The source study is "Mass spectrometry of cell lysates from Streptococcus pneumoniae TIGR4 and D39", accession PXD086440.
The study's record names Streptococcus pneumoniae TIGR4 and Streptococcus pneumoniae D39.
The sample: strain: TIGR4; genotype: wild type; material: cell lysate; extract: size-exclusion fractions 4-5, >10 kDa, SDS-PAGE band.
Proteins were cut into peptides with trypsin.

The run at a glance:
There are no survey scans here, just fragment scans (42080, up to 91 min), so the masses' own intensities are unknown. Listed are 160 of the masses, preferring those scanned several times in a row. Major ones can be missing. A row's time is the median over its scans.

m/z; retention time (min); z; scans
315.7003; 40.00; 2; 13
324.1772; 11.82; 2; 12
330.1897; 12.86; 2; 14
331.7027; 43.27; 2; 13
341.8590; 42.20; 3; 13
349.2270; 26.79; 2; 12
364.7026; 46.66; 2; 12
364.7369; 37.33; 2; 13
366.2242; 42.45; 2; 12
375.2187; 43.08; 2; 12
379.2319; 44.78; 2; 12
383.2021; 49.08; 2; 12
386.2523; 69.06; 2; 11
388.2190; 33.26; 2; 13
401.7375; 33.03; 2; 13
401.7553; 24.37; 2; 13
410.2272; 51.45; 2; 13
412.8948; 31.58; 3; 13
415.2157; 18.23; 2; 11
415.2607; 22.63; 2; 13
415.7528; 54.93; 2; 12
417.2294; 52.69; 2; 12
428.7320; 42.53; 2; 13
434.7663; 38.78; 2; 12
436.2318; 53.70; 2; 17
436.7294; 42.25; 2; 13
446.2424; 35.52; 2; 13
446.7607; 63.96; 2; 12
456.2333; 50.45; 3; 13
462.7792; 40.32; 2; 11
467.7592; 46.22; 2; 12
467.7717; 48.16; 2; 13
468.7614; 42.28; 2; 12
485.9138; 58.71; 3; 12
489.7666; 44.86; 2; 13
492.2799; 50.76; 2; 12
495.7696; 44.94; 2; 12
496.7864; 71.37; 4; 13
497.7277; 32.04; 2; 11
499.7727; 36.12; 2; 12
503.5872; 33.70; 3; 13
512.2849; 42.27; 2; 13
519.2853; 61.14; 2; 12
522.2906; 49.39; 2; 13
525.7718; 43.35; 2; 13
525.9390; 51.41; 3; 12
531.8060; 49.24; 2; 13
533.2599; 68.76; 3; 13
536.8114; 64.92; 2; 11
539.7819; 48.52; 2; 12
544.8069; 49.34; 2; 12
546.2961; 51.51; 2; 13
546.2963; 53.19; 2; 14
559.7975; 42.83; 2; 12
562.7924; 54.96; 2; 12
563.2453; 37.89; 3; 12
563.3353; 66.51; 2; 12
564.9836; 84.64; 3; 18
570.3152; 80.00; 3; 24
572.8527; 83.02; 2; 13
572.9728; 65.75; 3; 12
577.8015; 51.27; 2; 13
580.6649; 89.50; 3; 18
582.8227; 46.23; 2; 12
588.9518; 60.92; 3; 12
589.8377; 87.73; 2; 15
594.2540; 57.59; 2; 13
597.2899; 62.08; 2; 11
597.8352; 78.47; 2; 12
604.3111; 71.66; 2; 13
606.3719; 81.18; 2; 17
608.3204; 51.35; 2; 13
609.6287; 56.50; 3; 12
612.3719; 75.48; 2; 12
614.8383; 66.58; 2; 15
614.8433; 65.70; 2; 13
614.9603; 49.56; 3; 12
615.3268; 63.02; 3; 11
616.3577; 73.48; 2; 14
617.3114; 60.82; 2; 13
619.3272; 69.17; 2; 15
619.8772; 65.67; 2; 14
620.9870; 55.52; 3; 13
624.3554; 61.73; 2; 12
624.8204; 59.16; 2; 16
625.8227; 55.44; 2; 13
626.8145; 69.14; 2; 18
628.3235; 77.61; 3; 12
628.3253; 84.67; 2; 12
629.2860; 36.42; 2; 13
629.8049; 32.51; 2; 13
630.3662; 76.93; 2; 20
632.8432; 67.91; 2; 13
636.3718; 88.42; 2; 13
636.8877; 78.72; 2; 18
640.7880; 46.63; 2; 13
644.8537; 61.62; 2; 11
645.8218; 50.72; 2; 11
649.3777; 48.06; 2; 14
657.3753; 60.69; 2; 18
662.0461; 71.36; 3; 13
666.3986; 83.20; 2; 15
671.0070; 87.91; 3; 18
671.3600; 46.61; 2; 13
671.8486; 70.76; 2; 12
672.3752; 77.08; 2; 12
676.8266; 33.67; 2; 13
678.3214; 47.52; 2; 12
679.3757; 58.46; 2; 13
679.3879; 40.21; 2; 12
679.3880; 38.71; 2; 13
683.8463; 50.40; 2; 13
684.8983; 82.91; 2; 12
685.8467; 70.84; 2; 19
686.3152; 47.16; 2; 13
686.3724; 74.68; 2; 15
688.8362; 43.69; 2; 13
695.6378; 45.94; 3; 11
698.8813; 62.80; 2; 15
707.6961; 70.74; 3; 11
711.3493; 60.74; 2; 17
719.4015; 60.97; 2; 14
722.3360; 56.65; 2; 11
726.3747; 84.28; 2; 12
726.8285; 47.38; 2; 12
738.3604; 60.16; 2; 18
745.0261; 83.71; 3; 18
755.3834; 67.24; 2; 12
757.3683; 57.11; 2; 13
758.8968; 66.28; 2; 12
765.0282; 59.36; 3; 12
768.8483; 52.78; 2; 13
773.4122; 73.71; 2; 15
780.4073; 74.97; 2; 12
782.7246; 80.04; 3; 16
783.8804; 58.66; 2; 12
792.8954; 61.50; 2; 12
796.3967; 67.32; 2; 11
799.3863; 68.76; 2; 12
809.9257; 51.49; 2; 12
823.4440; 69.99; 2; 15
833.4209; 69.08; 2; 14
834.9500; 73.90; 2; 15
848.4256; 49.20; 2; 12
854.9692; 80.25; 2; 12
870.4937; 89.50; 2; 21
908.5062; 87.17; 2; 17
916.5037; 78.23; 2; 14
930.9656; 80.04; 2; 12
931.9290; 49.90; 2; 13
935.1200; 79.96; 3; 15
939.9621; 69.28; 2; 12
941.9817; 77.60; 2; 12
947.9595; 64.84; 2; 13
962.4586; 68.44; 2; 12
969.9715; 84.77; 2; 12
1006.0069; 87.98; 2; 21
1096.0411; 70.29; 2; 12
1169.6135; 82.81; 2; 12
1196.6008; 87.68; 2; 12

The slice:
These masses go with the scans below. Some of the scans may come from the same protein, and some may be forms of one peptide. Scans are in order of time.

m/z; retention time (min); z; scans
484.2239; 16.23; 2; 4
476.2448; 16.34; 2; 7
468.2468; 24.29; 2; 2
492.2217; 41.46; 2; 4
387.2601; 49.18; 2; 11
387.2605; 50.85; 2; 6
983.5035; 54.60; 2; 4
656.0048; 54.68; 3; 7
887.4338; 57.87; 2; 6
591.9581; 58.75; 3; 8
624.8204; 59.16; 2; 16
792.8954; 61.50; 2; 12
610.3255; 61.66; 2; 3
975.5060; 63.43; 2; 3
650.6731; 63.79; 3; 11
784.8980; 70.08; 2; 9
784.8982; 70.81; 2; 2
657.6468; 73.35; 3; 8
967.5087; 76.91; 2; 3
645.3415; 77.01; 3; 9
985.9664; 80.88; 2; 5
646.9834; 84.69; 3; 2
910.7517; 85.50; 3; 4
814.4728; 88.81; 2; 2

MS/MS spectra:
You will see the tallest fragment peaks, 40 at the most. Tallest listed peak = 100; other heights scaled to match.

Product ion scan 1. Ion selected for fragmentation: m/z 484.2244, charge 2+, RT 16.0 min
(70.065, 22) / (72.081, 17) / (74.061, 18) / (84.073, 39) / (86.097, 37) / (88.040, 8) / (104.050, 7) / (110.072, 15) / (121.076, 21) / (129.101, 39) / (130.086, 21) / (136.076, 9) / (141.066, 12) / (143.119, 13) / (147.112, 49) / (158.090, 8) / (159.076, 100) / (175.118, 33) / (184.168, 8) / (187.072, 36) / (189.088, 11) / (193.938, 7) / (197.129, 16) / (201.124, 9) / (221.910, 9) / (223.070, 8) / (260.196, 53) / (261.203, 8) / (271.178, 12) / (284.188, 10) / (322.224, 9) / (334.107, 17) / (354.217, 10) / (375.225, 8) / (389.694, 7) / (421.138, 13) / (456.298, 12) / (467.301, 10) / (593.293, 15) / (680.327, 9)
Call: DATSSMDIK, 0.99
Fragment ions: 74.061 [immonium T], 86.097 [immonium L/I], 88.040 [a1], 104.050 [immonium M], 129.101 [y1-H2O], 130.086 [y1-NH3], 147.112 [y1], 159.076 [a2], 187.072 [b2], 189.088 [int. TS], 260.196 [y2], 334.107 [int. SMD], 375.225 [y3], 421.138 [int. SSMD], 593.293 [y5], 680.327 [y6]

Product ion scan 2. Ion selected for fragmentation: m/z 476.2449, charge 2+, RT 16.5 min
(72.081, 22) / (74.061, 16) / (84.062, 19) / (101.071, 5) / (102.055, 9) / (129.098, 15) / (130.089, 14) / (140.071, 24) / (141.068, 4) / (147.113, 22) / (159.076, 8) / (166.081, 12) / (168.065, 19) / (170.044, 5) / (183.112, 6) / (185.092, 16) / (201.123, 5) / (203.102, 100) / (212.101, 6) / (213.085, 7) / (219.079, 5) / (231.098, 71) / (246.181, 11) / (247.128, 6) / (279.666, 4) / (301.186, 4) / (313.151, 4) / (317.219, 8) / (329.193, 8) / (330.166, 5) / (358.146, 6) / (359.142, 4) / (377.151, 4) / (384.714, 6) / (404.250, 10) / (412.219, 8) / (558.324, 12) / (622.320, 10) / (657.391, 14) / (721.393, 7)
Call: TEVM(ox)ASAVK, 0.99
Fragment ions: 72.081 [immonium V], 74.061 [a1], 102.055 [immonium E], 147.113 [y1], 159.076 [int. AS], 203.102 [a2], 213.085 [b2-H2O], 219.079 [int. M(ox)A], 231.098 [b2], 246.181 [y2], 317.219 [y3], 330.166 [b3], 377.151 [int. M(ox)ASA], 404.250 [y4], 558.324 [y6-CH4SO], 622.320 [y6], 657.391 [y7-CH4SO], 721.393 [y7]

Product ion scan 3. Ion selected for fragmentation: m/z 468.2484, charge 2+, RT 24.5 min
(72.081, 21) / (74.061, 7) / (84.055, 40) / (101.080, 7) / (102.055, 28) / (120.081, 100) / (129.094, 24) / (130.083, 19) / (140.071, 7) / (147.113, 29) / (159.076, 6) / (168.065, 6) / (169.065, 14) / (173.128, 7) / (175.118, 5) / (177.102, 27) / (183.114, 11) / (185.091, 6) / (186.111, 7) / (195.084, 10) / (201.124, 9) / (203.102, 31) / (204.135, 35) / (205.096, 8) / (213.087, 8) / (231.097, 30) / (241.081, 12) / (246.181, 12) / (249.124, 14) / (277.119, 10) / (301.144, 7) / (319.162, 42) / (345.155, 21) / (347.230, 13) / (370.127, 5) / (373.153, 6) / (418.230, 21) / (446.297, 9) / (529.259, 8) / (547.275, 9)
Relative to scan 2, the neutral mass is about 15.99 Da lighter. Shared peaks include that scan's b2, y1 and y2.
Call: TEVMASAVK, 0.90
Fragment ions: 72.081 [immonium V], 74.061 [a1], 102.055 [immonium E], 147.113 [y1], 203.102 [a2], 213.087 [b2-H2O], 231.097 [b2], 246.181 [y2]

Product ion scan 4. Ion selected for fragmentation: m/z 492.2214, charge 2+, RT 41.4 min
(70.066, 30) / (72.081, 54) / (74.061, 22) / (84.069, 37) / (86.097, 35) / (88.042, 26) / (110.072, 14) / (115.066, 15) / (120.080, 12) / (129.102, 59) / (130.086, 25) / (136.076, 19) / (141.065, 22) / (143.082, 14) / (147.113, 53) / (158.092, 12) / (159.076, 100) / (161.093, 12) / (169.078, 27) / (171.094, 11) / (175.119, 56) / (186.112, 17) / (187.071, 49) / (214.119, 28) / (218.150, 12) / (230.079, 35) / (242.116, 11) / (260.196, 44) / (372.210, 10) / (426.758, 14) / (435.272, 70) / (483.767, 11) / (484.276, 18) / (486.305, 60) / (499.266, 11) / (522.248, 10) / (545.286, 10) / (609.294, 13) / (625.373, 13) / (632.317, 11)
Relative to scan 1, this peptide measures about 15.99 Da heavier. Shared peaks include scan 1's b2, y1 and y2. Shifted by that mass: scan 1's y5 to 609.294.
Call: DATSSM(ox)DIK, 0.99
Fragment ions: 74.061 [immonium T], 86.097 [immonium L/I], 129.102 [y1-H2O], 130.086 [y1-NH3], 147.113 [y1], 159.076 [a2], 187.071 [b2], 260.196 [y2], 609.294 [y5]

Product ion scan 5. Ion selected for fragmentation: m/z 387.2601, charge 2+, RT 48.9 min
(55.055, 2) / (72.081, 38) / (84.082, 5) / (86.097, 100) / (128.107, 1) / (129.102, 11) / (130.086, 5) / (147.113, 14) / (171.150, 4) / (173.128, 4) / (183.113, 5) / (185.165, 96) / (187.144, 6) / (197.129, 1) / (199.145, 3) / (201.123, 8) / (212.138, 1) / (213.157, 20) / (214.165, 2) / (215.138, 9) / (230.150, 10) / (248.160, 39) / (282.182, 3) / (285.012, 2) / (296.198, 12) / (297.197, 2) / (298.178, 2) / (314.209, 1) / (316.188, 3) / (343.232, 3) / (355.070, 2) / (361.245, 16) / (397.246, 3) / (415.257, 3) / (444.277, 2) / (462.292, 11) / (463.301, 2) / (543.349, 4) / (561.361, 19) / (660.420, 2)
Call: LVVTLTK, 0.95
Fragment ions: 72.081 [immonium V], 84.082 [immonium K-NH3], 86.097 [immonium L/I], 129.102 [y1-H2O], 130.086 [y1-NH3], 147.113 [y1], 171.150 [int. VV-CO], 173.128 [int. VT-CO], 183.113 [int. VT-H2O], 185.165 [a2], 187.144 [int. TL-CO], 197.129 [int. TL-H2O], 199.145 [int. VV], 201.123 [int. VT], 213.157 [b2], 215.138 [int. TL], 230.150 [y2-H2O], 248.160 [y2], 296.198 [int. VTL-H2O], 298.178 [int. TLT-H2O], 314.209 [int. VTL], 316.188 [int. TLT], 343.232 [y3-H2O], 361.245 [y3], 415.257 [int. VTLT], 444.277 [y4-H2O], 462.292 [y4], 543.349 [y5-H2O], 561.361 [y5]

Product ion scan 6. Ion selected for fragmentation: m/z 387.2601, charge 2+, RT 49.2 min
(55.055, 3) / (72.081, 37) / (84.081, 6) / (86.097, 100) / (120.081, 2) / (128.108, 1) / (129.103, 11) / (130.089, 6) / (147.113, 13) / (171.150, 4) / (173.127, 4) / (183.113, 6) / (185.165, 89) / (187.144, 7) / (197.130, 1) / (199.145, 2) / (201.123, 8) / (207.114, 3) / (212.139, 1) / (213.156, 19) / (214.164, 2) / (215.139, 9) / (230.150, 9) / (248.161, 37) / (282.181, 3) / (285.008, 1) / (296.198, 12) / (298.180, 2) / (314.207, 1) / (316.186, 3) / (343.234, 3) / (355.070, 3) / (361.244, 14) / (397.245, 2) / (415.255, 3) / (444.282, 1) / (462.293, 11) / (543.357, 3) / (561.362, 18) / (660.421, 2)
The same precursor as scan 5 and at about the same time. Shared peaks include scan 5's b2, y1, y2, y3, y4 and y5.
Call: LVVTLTK, 0.95
Fragment ions: 72.081 [immonium V], 84.081 [immonium K-NH3], 86.097 [immonium L/I], 129.103 [y1-H2O], 147.113 [y1], 171.150 [int. VV-CO], 173.127 [int. VT-CO], 183.113 [int. VT-H2O], 185.165 [a2], 187.144 [int. TL-CO], 197.130 [int. TL-H2O], 199.145 [int. VV], 201.123 [int. VT], 213.156 [b2], 215.139 [int. TL], 230.150 [y2-H2O], 248.161 [y2], 296.198 [int. VTL-H2O], 314.207 [int. VTL], 316.186 [int. TLT], 343.234 [y3-H2O], 361.244 [y3], 415.255 [int. VTLT], 444.282 [y4-H2O], 462.293 [y4], 543.357 [y5-H2O], 561.362 [y5], 660.421 [y6]

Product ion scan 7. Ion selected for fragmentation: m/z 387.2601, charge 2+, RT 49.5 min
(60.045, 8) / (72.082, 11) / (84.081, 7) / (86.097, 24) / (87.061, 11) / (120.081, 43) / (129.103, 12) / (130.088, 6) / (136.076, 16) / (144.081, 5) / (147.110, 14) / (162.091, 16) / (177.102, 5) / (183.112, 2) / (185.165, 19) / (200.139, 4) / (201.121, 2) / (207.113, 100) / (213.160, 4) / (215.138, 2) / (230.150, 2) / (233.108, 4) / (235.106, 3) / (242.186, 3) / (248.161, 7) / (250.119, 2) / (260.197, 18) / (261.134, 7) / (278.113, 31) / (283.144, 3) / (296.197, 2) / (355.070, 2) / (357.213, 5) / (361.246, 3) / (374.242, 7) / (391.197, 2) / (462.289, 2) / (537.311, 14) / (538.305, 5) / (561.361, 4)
The same precursor as scan 5. Recurring here: that scan's b2, y1, y2, y3, y4 and y5.
Call: LVVTLTK, 0.90
Fragment ions: 72.082 [immonium V], 84.081 [immonium K-NH3], 86.097 [immonium L/I], 129.103 [y1-H2O], 130.088 [y1-NH3], 147.110 [y1], 185.165 [a2], 213.160 [b2], 230.150 [y2-H2O], 248.161 [y2], 361.246 [y3], 462.289 [y4], 561.361 [y5]

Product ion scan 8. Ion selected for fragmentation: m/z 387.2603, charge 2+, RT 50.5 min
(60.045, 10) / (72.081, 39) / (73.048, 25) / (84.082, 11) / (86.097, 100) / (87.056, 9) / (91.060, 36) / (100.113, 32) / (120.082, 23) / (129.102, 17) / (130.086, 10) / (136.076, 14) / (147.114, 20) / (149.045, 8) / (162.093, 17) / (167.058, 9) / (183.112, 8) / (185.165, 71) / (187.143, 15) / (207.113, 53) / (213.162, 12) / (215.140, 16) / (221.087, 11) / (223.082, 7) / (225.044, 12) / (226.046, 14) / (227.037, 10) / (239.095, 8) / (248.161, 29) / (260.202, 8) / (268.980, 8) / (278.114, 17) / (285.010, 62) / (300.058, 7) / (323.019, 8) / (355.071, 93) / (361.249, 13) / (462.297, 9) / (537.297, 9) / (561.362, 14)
The same precursor as scan 5, but 2 min later. Recurring here: that scan's b2, y1, y2, y3, y4 and y5.
Call: LVVTLTK, 0.85
Fragment ions: 72.081 [immonium V], 84.082 [immonium K-NH3], 86.097 [immonium L/I], 129.102 [y1-H2O], 130.086 [y1-NH3], 147.114 [y1], 185.165 [a2], 213.162 [b2], 248.161 [y2], 361.249 [y3], 462.297 [y4], 561.362 [y5]

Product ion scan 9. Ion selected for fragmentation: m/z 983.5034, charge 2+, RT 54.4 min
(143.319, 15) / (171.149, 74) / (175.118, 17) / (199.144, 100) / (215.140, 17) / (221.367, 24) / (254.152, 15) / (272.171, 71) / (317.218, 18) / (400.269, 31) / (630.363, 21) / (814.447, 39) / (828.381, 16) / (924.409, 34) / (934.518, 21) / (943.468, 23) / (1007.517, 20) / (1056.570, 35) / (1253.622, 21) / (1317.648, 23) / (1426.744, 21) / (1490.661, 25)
Call: VVITATNM(ox)LETM(ox)TEKPR, 0.90
Fragment ions: 171.149 [a2], 175.118 [y1], 199.144 [b2], 215.140 [int. IT], 272.171 [y2], 400.269 [y3], 630.363 [y5], 814.447 [y7-CH4SO], 1056.570 [y9-CH4SO], 1317.648 [y11-CH4SO]

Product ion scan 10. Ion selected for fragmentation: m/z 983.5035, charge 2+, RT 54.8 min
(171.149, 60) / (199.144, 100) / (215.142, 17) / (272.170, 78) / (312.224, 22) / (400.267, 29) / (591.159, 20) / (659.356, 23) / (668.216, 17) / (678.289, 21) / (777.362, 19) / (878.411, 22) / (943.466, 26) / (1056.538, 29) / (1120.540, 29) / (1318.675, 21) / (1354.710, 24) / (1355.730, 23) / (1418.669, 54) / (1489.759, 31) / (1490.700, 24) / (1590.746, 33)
The same precursor as scan 9 and at about the same time. Recurring here: that scan's b2, y2 and y3.
Call: VVITATNM(ox)LETM(ox)TEKPR, 0.90
Fragment ions: 171.149 [a2], 199.144 [b2], 272.170 [y2], 312.224 [b3], 400.267 [y3], 777.362 [y13++], 1120.540 [y9]

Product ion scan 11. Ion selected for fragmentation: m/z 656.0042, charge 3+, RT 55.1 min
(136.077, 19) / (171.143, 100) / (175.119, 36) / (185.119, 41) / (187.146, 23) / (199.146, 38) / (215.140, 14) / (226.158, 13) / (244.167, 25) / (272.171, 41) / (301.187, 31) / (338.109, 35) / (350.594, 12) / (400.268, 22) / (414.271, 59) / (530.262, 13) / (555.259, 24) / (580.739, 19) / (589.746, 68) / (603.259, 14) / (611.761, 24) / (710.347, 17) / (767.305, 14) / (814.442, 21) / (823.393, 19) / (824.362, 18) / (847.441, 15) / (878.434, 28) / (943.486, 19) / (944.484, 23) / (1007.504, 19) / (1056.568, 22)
Same neutral mass as scan 9, at another charge. Shared peaks include scan 9's b2, y1, y2 and y3.
Call: VVITATNM(ox)LETM(ox)TEKPR, 0.90
Fragment ions: 175.119 [y1], 199.146 [b2], 272.171 [y2], 400.268 [y3], 814.442 [y7-CH4SO], 878.434 [y7], 943.486 [y8-CH4SO], 944.484 [y8-CH4SO isotope], 1056.568 [y9-CH4SO]

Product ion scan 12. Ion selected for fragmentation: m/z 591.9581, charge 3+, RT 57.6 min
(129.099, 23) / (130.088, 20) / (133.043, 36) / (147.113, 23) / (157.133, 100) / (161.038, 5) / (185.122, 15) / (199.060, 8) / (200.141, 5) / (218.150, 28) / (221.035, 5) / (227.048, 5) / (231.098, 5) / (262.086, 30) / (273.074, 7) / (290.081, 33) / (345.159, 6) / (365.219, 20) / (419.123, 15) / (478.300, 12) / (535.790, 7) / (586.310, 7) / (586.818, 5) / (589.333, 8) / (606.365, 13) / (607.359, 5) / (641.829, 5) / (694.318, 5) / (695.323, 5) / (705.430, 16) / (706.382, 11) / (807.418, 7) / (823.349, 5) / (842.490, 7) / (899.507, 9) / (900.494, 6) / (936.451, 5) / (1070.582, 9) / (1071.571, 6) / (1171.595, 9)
Call: AIC(cam)EETGNGHVQLFAK, 0.99
Fragment ions: 130.088 [y1-NH3], 133.043 [immonium C(cam)], 147.113 [y1], 157.133 [a2], 200.141 [y2-H2O], 218.150 [y2], 231.098 [int. ET], 262.086 [int. C(cam)E-CO], 290.081 [int. C(cam)E], 345.159 [b3], 365.219 [y3], 419.123 [int. C(cam)EE], 478.300 [y4], 535.790 [y10++], 586.310 [y11++], 589.333 [y5-NH3], 606.365 [y5], 641.829 [y12-H2O++], 705.430 [y6], 842.490 [y7], 899.507 [y8], 1070.582 [y10]

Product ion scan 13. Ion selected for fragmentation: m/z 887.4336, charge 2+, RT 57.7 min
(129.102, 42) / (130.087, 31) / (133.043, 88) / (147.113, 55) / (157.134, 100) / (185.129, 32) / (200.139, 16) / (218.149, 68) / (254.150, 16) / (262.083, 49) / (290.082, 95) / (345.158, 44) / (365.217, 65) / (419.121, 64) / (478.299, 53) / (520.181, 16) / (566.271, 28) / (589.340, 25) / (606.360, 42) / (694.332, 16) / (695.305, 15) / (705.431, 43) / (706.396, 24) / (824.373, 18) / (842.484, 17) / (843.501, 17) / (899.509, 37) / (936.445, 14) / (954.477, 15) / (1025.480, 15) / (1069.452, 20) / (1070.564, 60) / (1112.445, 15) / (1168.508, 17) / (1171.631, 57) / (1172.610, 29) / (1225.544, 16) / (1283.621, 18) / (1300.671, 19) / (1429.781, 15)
Same neutral mass as scan 12, in a different charge state and at about the same time. Shared peaks include that scan's y2, y3, y4, y5, y6, y7, y8 and y10.
Call: AIC(cam)EETGNGHVQLFAK, 0.99
Fragment ions: 129.102 [y1-H2O], 130.087 [y1-NH3], 133.043 [immonium C(cam)], 147.113 [y1], 157.134 [a2], 185.129 [b2], 200.139 [y2-H2O], 218.149 [y2], 262.083 [int. C(cam)E-CO], 290.082 [int. C(cam)E], 345.158 [b3], 365.217 [y3], 419.121 [int. C(cam)EE], 478.299 [y4], 589.340 [y5-NH3], 606.360 [y5], 705.431 [y6], 842.484 [y7], 899.509 [y8], 1069.452 [b10], 1070.564 [y10], 1168.508 [b11], 1171.631 [y11], 1283.621 [y12-NH3], 1300.671 [y12]

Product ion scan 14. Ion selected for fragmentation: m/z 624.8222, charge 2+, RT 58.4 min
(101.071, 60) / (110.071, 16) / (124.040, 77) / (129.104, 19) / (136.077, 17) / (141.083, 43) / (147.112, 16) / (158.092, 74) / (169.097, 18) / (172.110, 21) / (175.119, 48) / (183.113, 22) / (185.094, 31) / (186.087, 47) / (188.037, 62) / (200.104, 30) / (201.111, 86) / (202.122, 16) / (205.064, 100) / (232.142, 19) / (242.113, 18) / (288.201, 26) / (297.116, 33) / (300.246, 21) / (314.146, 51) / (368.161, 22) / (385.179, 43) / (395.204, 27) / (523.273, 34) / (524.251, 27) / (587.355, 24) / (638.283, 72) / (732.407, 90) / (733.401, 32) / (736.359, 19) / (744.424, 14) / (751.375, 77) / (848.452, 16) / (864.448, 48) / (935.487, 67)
Call: NAQALLNEYGR, 0.99
Fragment ions: 101.071 [immonium Q], 136.077 [immonium Y], 158.092 [a2], 172.110 [int. AQ-CO], 175.119 [y1], 186.087 [b2], 200.104 [int. AQ], 232.142 [y2], 297.116 [b3-NH3], 314.146 [b3], 368.161 [b4-NH3], 385.179 [b4], 395.204 [y3], 523.273 [y9-H2O++], 524.251 [y4], 638.283 [y5], 751.375 [y6], 864.448 [y7], 935.487 [y8]

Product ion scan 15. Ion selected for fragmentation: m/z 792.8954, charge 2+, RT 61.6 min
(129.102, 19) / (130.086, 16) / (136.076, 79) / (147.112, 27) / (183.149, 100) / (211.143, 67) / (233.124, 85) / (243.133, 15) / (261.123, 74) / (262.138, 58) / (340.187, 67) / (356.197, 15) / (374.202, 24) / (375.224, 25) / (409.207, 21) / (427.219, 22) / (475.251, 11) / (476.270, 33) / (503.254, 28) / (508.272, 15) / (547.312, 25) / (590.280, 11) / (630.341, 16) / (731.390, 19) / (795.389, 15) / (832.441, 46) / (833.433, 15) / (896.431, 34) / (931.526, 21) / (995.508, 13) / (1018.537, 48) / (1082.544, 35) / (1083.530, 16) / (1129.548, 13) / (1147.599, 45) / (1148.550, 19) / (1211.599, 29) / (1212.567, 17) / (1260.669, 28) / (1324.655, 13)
Call: YPLESVTTM(ox)ATIDK, 0.99
Fragment ions: 129.102 [y1-H2O], 130.086 [y1-NH3], 136.076 [immonium Y], 147.112 [y1], 183.149 [int. PL-CO], 211.143 [int. PL], 233.124 [a2], 243.133 [int. LE], 261.123 [b2], 262.138 [y2], 340.187 [int. PLE], 356.197 [b3-H2O], 374.202 [b3], 375.224 [y3], 427.219 [int. PLES], 475.251 [a4], 476.270 [y4], 503.254 [b4], 547.312 [y5], 590.280 [b5], 630.341 [y6-CH4SO], 731.390 [y7-CH4SO], 795.389 [y7], 832.441 [y8-CH4SO], 896.431 [y8], 995.508 [y9], 1018.537 [y10-CH4SO], 1082.544 [y10], 1211.599 [y11], 1260.669 [y12-CH4SO], 1324.655 [y12]

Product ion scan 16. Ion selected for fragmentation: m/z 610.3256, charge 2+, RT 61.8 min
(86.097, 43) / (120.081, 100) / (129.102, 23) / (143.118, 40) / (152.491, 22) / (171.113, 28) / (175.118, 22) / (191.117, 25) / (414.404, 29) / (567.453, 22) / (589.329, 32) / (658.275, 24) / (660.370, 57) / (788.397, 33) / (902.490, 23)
Call: VAFNQAVDSIR, 0.90
Fragment ions: 86.097 [immonium L/I], 120.081 [immonium F], 143.118 [a2], 171.113 [b2], 175.118 [y1], 589.329 [y5], 660.370 [y6]

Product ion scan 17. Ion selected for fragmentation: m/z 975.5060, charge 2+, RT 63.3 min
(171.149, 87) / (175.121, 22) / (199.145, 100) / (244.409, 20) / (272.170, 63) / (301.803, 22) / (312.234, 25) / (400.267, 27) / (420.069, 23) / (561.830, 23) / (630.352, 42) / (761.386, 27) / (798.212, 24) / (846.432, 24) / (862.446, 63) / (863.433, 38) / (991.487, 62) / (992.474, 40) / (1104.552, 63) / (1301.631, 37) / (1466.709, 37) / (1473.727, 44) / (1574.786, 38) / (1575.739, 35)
Against scan 11, this peptide measures about 15.99 Da lighter. Recurring here: that scan's b2, y1, y2 and y3. Moved by the same mass: that scan's y7 to 862.446.
Call: VVITATNM(ox)LETMTEKPR, 0.99
Fragment ions: 171.149 [a2], 175.121 [y1], 199.145 [b2], 272.170 [y2], 312.234 [b3], 400.267 [y3], 630.352 [y5], 761.386 [y6], 846.432 [b8], 862.446 [y7], 991.487 [y8], 1104.552 [y9], 1466.709 [y12], 1473.727 [y13-CH4SO], 1574.786 [y14-CH4SO]

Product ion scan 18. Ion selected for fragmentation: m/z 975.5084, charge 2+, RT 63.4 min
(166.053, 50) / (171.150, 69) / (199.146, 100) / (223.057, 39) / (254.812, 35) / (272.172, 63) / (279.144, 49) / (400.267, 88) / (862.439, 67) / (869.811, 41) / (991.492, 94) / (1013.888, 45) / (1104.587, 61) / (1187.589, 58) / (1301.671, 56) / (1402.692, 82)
The same precursor as scan 17 and at about the same time. Shared peaks include scan 17's b2, y2, y3, y7 and y8.
Call: VVITATNM(ox)LETMTEKPR, 0.90
Fragment ions: 171.150 [a2], 199.146 [b2], 272.172 [y2], 400.267 [y3], 862.439 [y7], 991.492 [y8], 1104.587 [y9]

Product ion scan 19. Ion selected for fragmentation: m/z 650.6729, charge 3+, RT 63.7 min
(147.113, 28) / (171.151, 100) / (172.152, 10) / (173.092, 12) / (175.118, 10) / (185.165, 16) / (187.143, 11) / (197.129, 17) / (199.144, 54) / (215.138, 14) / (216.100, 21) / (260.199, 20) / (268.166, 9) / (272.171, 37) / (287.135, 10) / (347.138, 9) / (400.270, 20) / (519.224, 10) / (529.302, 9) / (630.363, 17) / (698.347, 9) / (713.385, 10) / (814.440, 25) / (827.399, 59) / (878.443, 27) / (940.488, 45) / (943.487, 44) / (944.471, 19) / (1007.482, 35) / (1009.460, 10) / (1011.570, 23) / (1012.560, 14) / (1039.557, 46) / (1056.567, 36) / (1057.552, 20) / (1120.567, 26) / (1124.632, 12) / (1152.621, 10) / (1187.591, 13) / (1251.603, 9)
The same neutral mass as scan 17, in a different charge state and at about the same time. A modification may sit on another residue here, which would move the fragments between the two sites. Shared peaks include that scan's b2, y1, y2, y3 and y5.
Call: VVITATNMLETM(ox)TEKPR, 0.99
Fragment ions: 171.151 [a2], 175.118 [y1], 199.144 [b2], 272.171 [y2], 287.135 [int. ATN], 347.138 [int. TNM], 400.270 [y3], 529.302 [y4], 630.363 [y5], 814.440 [y7-CH4SO], 878.443 [y7], 943.487 [y8-CH4SO], 1007.482 [y8], 1056.567 [y9-CH4SO], 1120.567 [y9], 1251.603 [y10]

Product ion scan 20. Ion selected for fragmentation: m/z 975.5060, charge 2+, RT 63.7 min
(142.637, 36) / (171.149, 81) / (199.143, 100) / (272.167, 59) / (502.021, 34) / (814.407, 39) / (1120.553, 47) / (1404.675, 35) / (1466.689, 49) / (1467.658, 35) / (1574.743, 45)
Same precursor as scan 17 and at about the same time. A modification may sit on another residue here, which would move the fragments between the two sites. Shared peaks include that scan's b2, y2 and y12.
Call: VVITATNMLETM(ox)TEKPR, 0.85 or VVITATNM(ox)LETMTEKPR, 0.05
The peaks do not settle the modification site.
Fragment ions (first sequence): 171.149 [a2], 199.143 [b2], 272.167 [y2], 1120.553 [y9], 1404.675 [b13-NH3], 1466.689 [y12]

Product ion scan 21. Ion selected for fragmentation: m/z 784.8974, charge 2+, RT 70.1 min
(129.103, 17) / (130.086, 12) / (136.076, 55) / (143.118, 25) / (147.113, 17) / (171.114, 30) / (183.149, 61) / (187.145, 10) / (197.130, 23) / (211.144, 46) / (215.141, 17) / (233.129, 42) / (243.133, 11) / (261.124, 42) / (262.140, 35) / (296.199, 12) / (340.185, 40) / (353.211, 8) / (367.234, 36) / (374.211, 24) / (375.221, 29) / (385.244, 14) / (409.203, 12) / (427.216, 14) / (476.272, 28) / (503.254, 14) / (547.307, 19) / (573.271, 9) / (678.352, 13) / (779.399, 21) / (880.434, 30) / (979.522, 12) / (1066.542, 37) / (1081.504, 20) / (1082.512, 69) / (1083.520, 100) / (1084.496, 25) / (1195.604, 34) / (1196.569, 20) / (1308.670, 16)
Relative to scan 15, this peptide measures about 16.00 Da lighter. The peaks in common include scan 15's b2, b3, b4, y1, y2, y3, y4 and y5. Shifted by that mass: that scan's y7 to 779.399, y8 to 880.434, y9 to 979.522, y10 to 1066.542, y11 to 1195.604.
Call: YPLESVTTMATIDK, 0.99
Fragment ions: 129.103 [y1-H2O], 130.086 [y1-NH3], 136.076 [immonium Y], 147.113 [y1], 183.149 [int. PL-CO], 187.145 [int. TI-CO], 197.130 [int. TI-H2O], 211.144 [int. PL], 215.141 [int. TI], 233.129 [a2], 243.133 [int. LE], 261.124 [b2], 262.140 [y2], 340.185 [int. PLE], 374.211 [b3], 375.221 [y3], 427.216 [int. PLES], 476.272 [y4], 503.254 [b4], 547.307 [y5], 678.352 [y6], 779.399 [y7], 880.434 [y8], 979.522 [y9], 1066.542 [y10], 1195.604 [y11], 1308.670 [y12]

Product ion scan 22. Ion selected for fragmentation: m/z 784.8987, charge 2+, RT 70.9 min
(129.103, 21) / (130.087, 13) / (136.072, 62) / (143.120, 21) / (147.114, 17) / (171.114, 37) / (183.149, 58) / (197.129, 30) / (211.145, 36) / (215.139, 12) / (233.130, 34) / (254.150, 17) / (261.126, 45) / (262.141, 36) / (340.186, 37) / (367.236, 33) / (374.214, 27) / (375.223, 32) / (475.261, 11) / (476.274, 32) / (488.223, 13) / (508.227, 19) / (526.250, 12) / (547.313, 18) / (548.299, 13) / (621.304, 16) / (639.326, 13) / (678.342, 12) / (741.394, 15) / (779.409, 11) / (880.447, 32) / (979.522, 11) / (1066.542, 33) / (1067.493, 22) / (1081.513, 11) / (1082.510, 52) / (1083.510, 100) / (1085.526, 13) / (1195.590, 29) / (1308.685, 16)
Same precursor as scan 21. Shared peaks include scan 21's y5, y6, y7, y8, y9, y10, y11 and y12.
Call: YPLESVTTMATIDK, 0.99
Fragment ions: 129.103 [y1-H2O], 130.087 [y1-NH3], 147.114 [y1], 233.130 [a2], 261.126 [b2], 262.141 [y2], 340.186 [int. PLE], 374.214 [b3], 375.223 [y3], 476.274 [y4], 547.313 [y5], 678.342 [y6], 779.409 [y7], 880.447 [y8], 979.522 [y9], 1066.542 [y10], 1195.590 [y11], 1308.685 [y12]

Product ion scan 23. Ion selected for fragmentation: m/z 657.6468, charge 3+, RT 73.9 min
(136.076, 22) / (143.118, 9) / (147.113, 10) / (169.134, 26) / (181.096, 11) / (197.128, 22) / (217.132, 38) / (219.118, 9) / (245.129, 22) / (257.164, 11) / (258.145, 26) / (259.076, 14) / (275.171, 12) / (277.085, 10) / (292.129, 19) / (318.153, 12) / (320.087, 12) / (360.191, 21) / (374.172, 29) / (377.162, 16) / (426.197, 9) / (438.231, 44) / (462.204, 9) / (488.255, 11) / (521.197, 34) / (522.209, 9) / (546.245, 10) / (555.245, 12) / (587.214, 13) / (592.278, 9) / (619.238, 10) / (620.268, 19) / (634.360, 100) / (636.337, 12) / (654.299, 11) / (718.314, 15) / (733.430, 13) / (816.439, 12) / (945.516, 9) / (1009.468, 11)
Call: GDM(ox)GIEVPFEM(ox)VPVYQK, 0.99
Fragment ions: 136.076 [immonium Y], 147.113 [y1], 257.164 [y2-H2O], 258.145 [y2-NH3], 275.171 [y2], 320.087 [b3], 360.191 [int. PVY], 374.172 [int. PFE], 426.197 [b5-CH4SO], 438.231 [y3], 555.245 [b6-CH4SO], 619.238 [b6], 634.360 [y5], 718.314 [b7], 733.430 [y6]

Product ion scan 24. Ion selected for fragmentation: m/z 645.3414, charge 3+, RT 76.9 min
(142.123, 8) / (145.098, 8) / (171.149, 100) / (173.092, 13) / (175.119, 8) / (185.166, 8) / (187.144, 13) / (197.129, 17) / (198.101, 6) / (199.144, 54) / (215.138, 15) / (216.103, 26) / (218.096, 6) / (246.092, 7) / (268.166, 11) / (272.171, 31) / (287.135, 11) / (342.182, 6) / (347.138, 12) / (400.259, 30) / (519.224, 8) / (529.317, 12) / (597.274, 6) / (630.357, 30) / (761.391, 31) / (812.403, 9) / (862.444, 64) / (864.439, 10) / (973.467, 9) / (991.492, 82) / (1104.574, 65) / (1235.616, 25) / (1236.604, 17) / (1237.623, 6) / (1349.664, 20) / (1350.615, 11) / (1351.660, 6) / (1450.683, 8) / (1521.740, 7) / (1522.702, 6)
Compared with scan 19, the neutral mass is about 15.99 Da lighter. The peaks in common include that scan's b2, y1, y2, y3 and y5. Moved by the same mass: scan 19's y7 to 862.444, y8 to 991.492, y9 to 1104.574, y10 to 1235.616.
Call: VVITATNMLETMTEKPR, 0.99
Fragment ions: 145.098 [int. TA-CO], 171.149 [a2], 173.092 [int. TA], 175.119 [y1], 187.144 [int. IT-CO], 197.129 [int. IT-H2O], 199.144 [b2], 215.138 [int. IT], 218.096 [int. NM-CO], 246.092 [int. NM], 272.171 [y2], 287.135 [int. ATN], 347.138 [int. TNM], 400.259 [y3], 529.317 [y4], 630.357 [y5], 761.391 [y6], 862.444 [y7], 973.467 [y8-H2O], 991.492 [y8], 1104.574 [y9], 1235.616 [y10], 1349.664 [y11], 1450.683 [y12], 1521.740 [y13]

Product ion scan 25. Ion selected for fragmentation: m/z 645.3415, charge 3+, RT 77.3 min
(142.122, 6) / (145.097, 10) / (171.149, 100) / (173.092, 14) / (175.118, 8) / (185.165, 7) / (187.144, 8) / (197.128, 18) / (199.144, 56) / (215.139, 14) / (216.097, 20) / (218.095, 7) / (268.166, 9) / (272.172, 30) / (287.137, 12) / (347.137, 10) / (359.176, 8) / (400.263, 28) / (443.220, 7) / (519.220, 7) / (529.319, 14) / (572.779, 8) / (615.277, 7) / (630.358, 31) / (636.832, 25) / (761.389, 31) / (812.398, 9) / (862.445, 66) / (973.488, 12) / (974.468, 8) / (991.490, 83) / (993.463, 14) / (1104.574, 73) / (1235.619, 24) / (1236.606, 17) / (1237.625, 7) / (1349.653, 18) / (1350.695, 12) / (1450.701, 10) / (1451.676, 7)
Same precursor as scan 24 and at about the same time. Recurring here: scan 24's y5, y6, y7, y8, y9, y10, y11 and y12.
Call: VVITATNMLETMTEKPR, 0.99
Fragment ions: 145.097 [int. TA-CO], 171.149 [a2], 173.092 [int. TA], 175.118 [y1], 187.144 [int. IT-CO], 197.128 [int. IT-H2O], 199.144 [b2], 215.139 [int. IT], 216.097 [int. TN], 272.172 [y2], 287.137 [int. ATN], 347.137 [int. TNM], 359.176 [int. NML], 400.263 [y3], 630.358 [y5], 761.389 [y6], 862.445 [y7], 973.488 [y8-H2O], 974.468 [y8-NH3], 991.490 [y8], 1104.574 [y9], 1235.619 [y10], 1349.653 [y11], 1450.701 [y12]

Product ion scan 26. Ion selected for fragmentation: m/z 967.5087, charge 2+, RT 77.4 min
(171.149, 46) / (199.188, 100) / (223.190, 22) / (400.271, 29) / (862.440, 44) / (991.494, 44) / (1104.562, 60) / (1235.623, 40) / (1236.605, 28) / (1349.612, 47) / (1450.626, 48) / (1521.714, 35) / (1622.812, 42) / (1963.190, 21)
Same neutral mass as scan 25, in a different charge state and at about the same time. Shared peaks include scan 25's y3, y7, y8, y9 and y10.
Call: VVITATNMLETMTEKPR, 0.90
Fragment ions: 171.149 [a2], 400.271 [y3], 862.440 [y7], 991.494 [y8], 1104.562 [y9], 1235.623 [y10], 1521.714 [y13], 1622.812 [y14]

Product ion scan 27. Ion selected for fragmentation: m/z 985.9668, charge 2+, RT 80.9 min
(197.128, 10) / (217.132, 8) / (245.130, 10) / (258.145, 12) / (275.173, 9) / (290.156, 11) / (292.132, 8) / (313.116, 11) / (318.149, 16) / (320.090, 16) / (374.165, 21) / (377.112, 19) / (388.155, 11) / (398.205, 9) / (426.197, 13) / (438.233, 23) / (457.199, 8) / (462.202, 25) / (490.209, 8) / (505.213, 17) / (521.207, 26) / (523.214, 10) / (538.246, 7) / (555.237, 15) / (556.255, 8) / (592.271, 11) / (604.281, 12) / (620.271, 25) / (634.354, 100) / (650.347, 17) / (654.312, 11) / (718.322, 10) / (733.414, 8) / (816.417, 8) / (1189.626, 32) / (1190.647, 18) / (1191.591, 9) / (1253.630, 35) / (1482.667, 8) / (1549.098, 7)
Same neutral mass as scan 23, at another charge, but 7 min later. Shared peaks include that scan's b3, y2, y3, y5 and y6.
Call: GDM(ox)GIEVPFEM(ox)VPVYQK, 0.90
Fragment ions: 258.145 [y2-NH3], 275.173 [y2], 313.116 [b4-CH4SO], 318.149 [int. M(ox)GI], 320.090 [b3], 377.112 [b4], 426.197 [b5-CH4SO], 438.233 [y3], 521.207 [int. PFEM(ox)], 555.237 [b6-CH4SO], 620.271 [int. PFEM(ox)V], 634.354 [y5], 654.312 [b7-CH4SO], 733.414 [y6], 1189.626 [y10-CH4SO], 1253.630 [y10]

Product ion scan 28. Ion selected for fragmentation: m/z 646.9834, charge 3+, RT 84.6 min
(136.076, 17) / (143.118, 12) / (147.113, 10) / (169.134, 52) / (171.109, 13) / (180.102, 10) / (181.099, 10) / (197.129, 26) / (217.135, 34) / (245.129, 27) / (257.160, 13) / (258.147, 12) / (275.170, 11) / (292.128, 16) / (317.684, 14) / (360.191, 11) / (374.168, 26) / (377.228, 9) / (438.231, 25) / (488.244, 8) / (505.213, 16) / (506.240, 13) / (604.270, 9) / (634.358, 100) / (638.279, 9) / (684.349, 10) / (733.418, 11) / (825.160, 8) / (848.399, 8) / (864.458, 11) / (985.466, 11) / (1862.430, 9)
Relative to scan 23, this peptide measures about 31.99 Da lighter. Recurring here: that scan's y1, y2, y3, y5 and y6.
Call: GDMGIEVPFEMVPVYQK, 0.90
Fragment ions: 136.076 [immonium Y], 147.113 [y1], 257.160 [y2-H2O], 258.147 [y2-NH3], 275.170 [y2], 317.684 [y5++], 360.191 [int. PVY], 374.168 [int. PFE], 438.231 [y3], 488.244 [y8-H2O++], 505.213 [int. PFEM], 634.358 [y5], 733.418 [y6], 864.458 [y7]

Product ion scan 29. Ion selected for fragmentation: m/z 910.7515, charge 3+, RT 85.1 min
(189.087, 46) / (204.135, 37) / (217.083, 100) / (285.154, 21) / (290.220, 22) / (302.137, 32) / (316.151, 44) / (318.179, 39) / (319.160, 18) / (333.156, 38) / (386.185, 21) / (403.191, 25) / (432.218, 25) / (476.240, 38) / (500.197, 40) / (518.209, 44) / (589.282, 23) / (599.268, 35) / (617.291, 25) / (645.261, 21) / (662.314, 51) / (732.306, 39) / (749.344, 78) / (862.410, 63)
Call: SEVSDVFNAVIDGTDATM(ox)LSGESANGK, 0.90
Fragment ions: 189.087 [a2], 204.135 [y2], 217.083 [b2], 285.154 [int. NAV], 302.137 [int. VSD], 316.151 [b3], 318.179 [y3], 333.156 [int. FNA], 476.240 [y5], 500.197 [b5-H2O], 518.209 [b5], 599.268 [b6-H2O], 662.314 [y7], 732.306 [y8-NH3], 749.344 [y8]

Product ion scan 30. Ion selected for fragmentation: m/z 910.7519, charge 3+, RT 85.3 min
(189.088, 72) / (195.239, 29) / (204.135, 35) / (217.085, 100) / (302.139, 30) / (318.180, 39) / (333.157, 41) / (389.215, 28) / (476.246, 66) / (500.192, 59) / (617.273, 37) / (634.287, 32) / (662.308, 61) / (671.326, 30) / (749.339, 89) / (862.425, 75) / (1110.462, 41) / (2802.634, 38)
The same precursor as scan 29 and at about the same time. Shared peaks include that scan's b2, y2, y3, y5, y7 and y8.
Call: SEVSDVFNAVIDGTDATM(ox)LSGESANGK, 0.90
Fragment ions: 189.088 [a2], 204.135 [y2], 217.085 [b2], 318.180 [y3], 333.157 [int. FNA], 389.215 [y4], 476.246 [y5], 500.192 [b5-H2O], 617.273 [b6], 662.308 [y7], 749.339 [y8], 862.425 [y9]

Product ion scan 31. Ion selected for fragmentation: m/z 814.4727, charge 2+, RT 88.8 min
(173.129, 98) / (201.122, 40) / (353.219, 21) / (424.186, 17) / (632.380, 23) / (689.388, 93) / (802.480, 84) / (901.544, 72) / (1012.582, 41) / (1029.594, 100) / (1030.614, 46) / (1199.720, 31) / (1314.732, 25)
Call: TVLDGIQVIGSLVGTR, 0.99
Fragment ions: 173.129 [a2], 201.122 [b2], 632.380 [y6], 689.388 [y7], 802.480 [y8], 901.544 [y9], 1012.582 [y10-NH3], 1029.594 [y10], 1199.720 [y12], 1314.732 [y13]

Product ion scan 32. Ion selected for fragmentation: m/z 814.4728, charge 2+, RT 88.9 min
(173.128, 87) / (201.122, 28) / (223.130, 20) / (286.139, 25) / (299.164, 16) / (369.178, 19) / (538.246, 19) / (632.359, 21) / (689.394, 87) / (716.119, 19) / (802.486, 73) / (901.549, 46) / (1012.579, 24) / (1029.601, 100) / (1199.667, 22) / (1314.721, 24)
Same precursor as scan 31 and at about the same time. Shared peaks include scan 31's b2, y7, y8, y9, y10 and y13.
Call: TVLDGIQVIGSLVGTR, 0.90
Fragment ions: 173.128 [a2], 201.122 [b2], 286.139 [int. LDG], 689.394 [y7], 802.486 [y8], 901.549 [y9], 1012.579 [y10-NH3], 1029.601 [y10], 1314.721 [y13]

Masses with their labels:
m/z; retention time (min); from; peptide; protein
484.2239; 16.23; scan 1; DATSSMDIK; pyk
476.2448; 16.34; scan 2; TEVM(ox)ASAVK; pyk
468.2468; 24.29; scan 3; TEVMASAVK; pyk
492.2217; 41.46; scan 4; DATSSM(ox)DIK; pyk
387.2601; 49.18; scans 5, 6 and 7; LVVTLTK; pyk
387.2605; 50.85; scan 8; LVVTLTK; pyk
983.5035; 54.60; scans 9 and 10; VVITATNM(ox)LETM(ox)TEKPR; pyk
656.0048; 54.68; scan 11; VVITATNM(ox)LETM(ox)TEKPR; pyk
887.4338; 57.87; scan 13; AIC(cam)EETGNGHVQLFAK; pyk
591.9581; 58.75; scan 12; AIC(cam)EETGNGHVQLFAK; pyk
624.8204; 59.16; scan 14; NAQALLNEYGR; pyk
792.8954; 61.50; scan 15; YPLESVTTM(ox)ATIDK; pyk
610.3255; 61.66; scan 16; VAFNQAVDSIR; Alcohol dehydrogenase (A0A0H2ZPZ1)
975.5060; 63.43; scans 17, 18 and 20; VVITATNM(ox)LETMTEKPR; pyk
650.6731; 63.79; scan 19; VVITATNMLETM(ox)TEKPR; pyk
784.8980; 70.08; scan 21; YPLESVTTMATIDK; pyk
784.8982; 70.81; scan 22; YPLESVTTMATIDK; pyk
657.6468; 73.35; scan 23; GDM(ox)GIEVPFEM(ox)VPVYQK; pyk
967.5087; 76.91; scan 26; VVITATNMLETMTEKPR; pyk
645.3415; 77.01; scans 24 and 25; VVITATNMLETMTEKPR; pyk
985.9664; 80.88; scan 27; GDM(ox)GIEVPFEM(ox)VPVYQK; pyk
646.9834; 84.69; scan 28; GDMGIEVPFEMVPVYQK; pyk
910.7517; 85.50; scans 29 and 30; SEVSDVFNAVIDGTDATM(ox)LSGESANGK; pyk
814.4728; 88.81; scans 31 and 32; TVLDGIQVIGSLVGTR; Alcohol dehydrogenase (A0A0H2ZPZ1)

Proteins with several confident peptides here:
- Scans 1, 2, 3, 4, 5, 6, 7, 8, 9, 10, 11, 12, 13, 14, 15, 17, 18, 19, 20, 21, 22, 23, 24, 25, 26, 27, 28, 29 and 30: 9 peptides of Pyruvate kinase (pyk, A0A0H2ZQE0). These scans cover residues 233-248, 273-289, 301-317, 321-372 and 384-408 of its 501 residues.
- Scans 16, 31 and 32: 2 peptides of Alcohol dehydrogenase (SPD_0265, A0A0H2ZPZ1). These scans cover residues 243-253 and 275-290 of its 339 residues.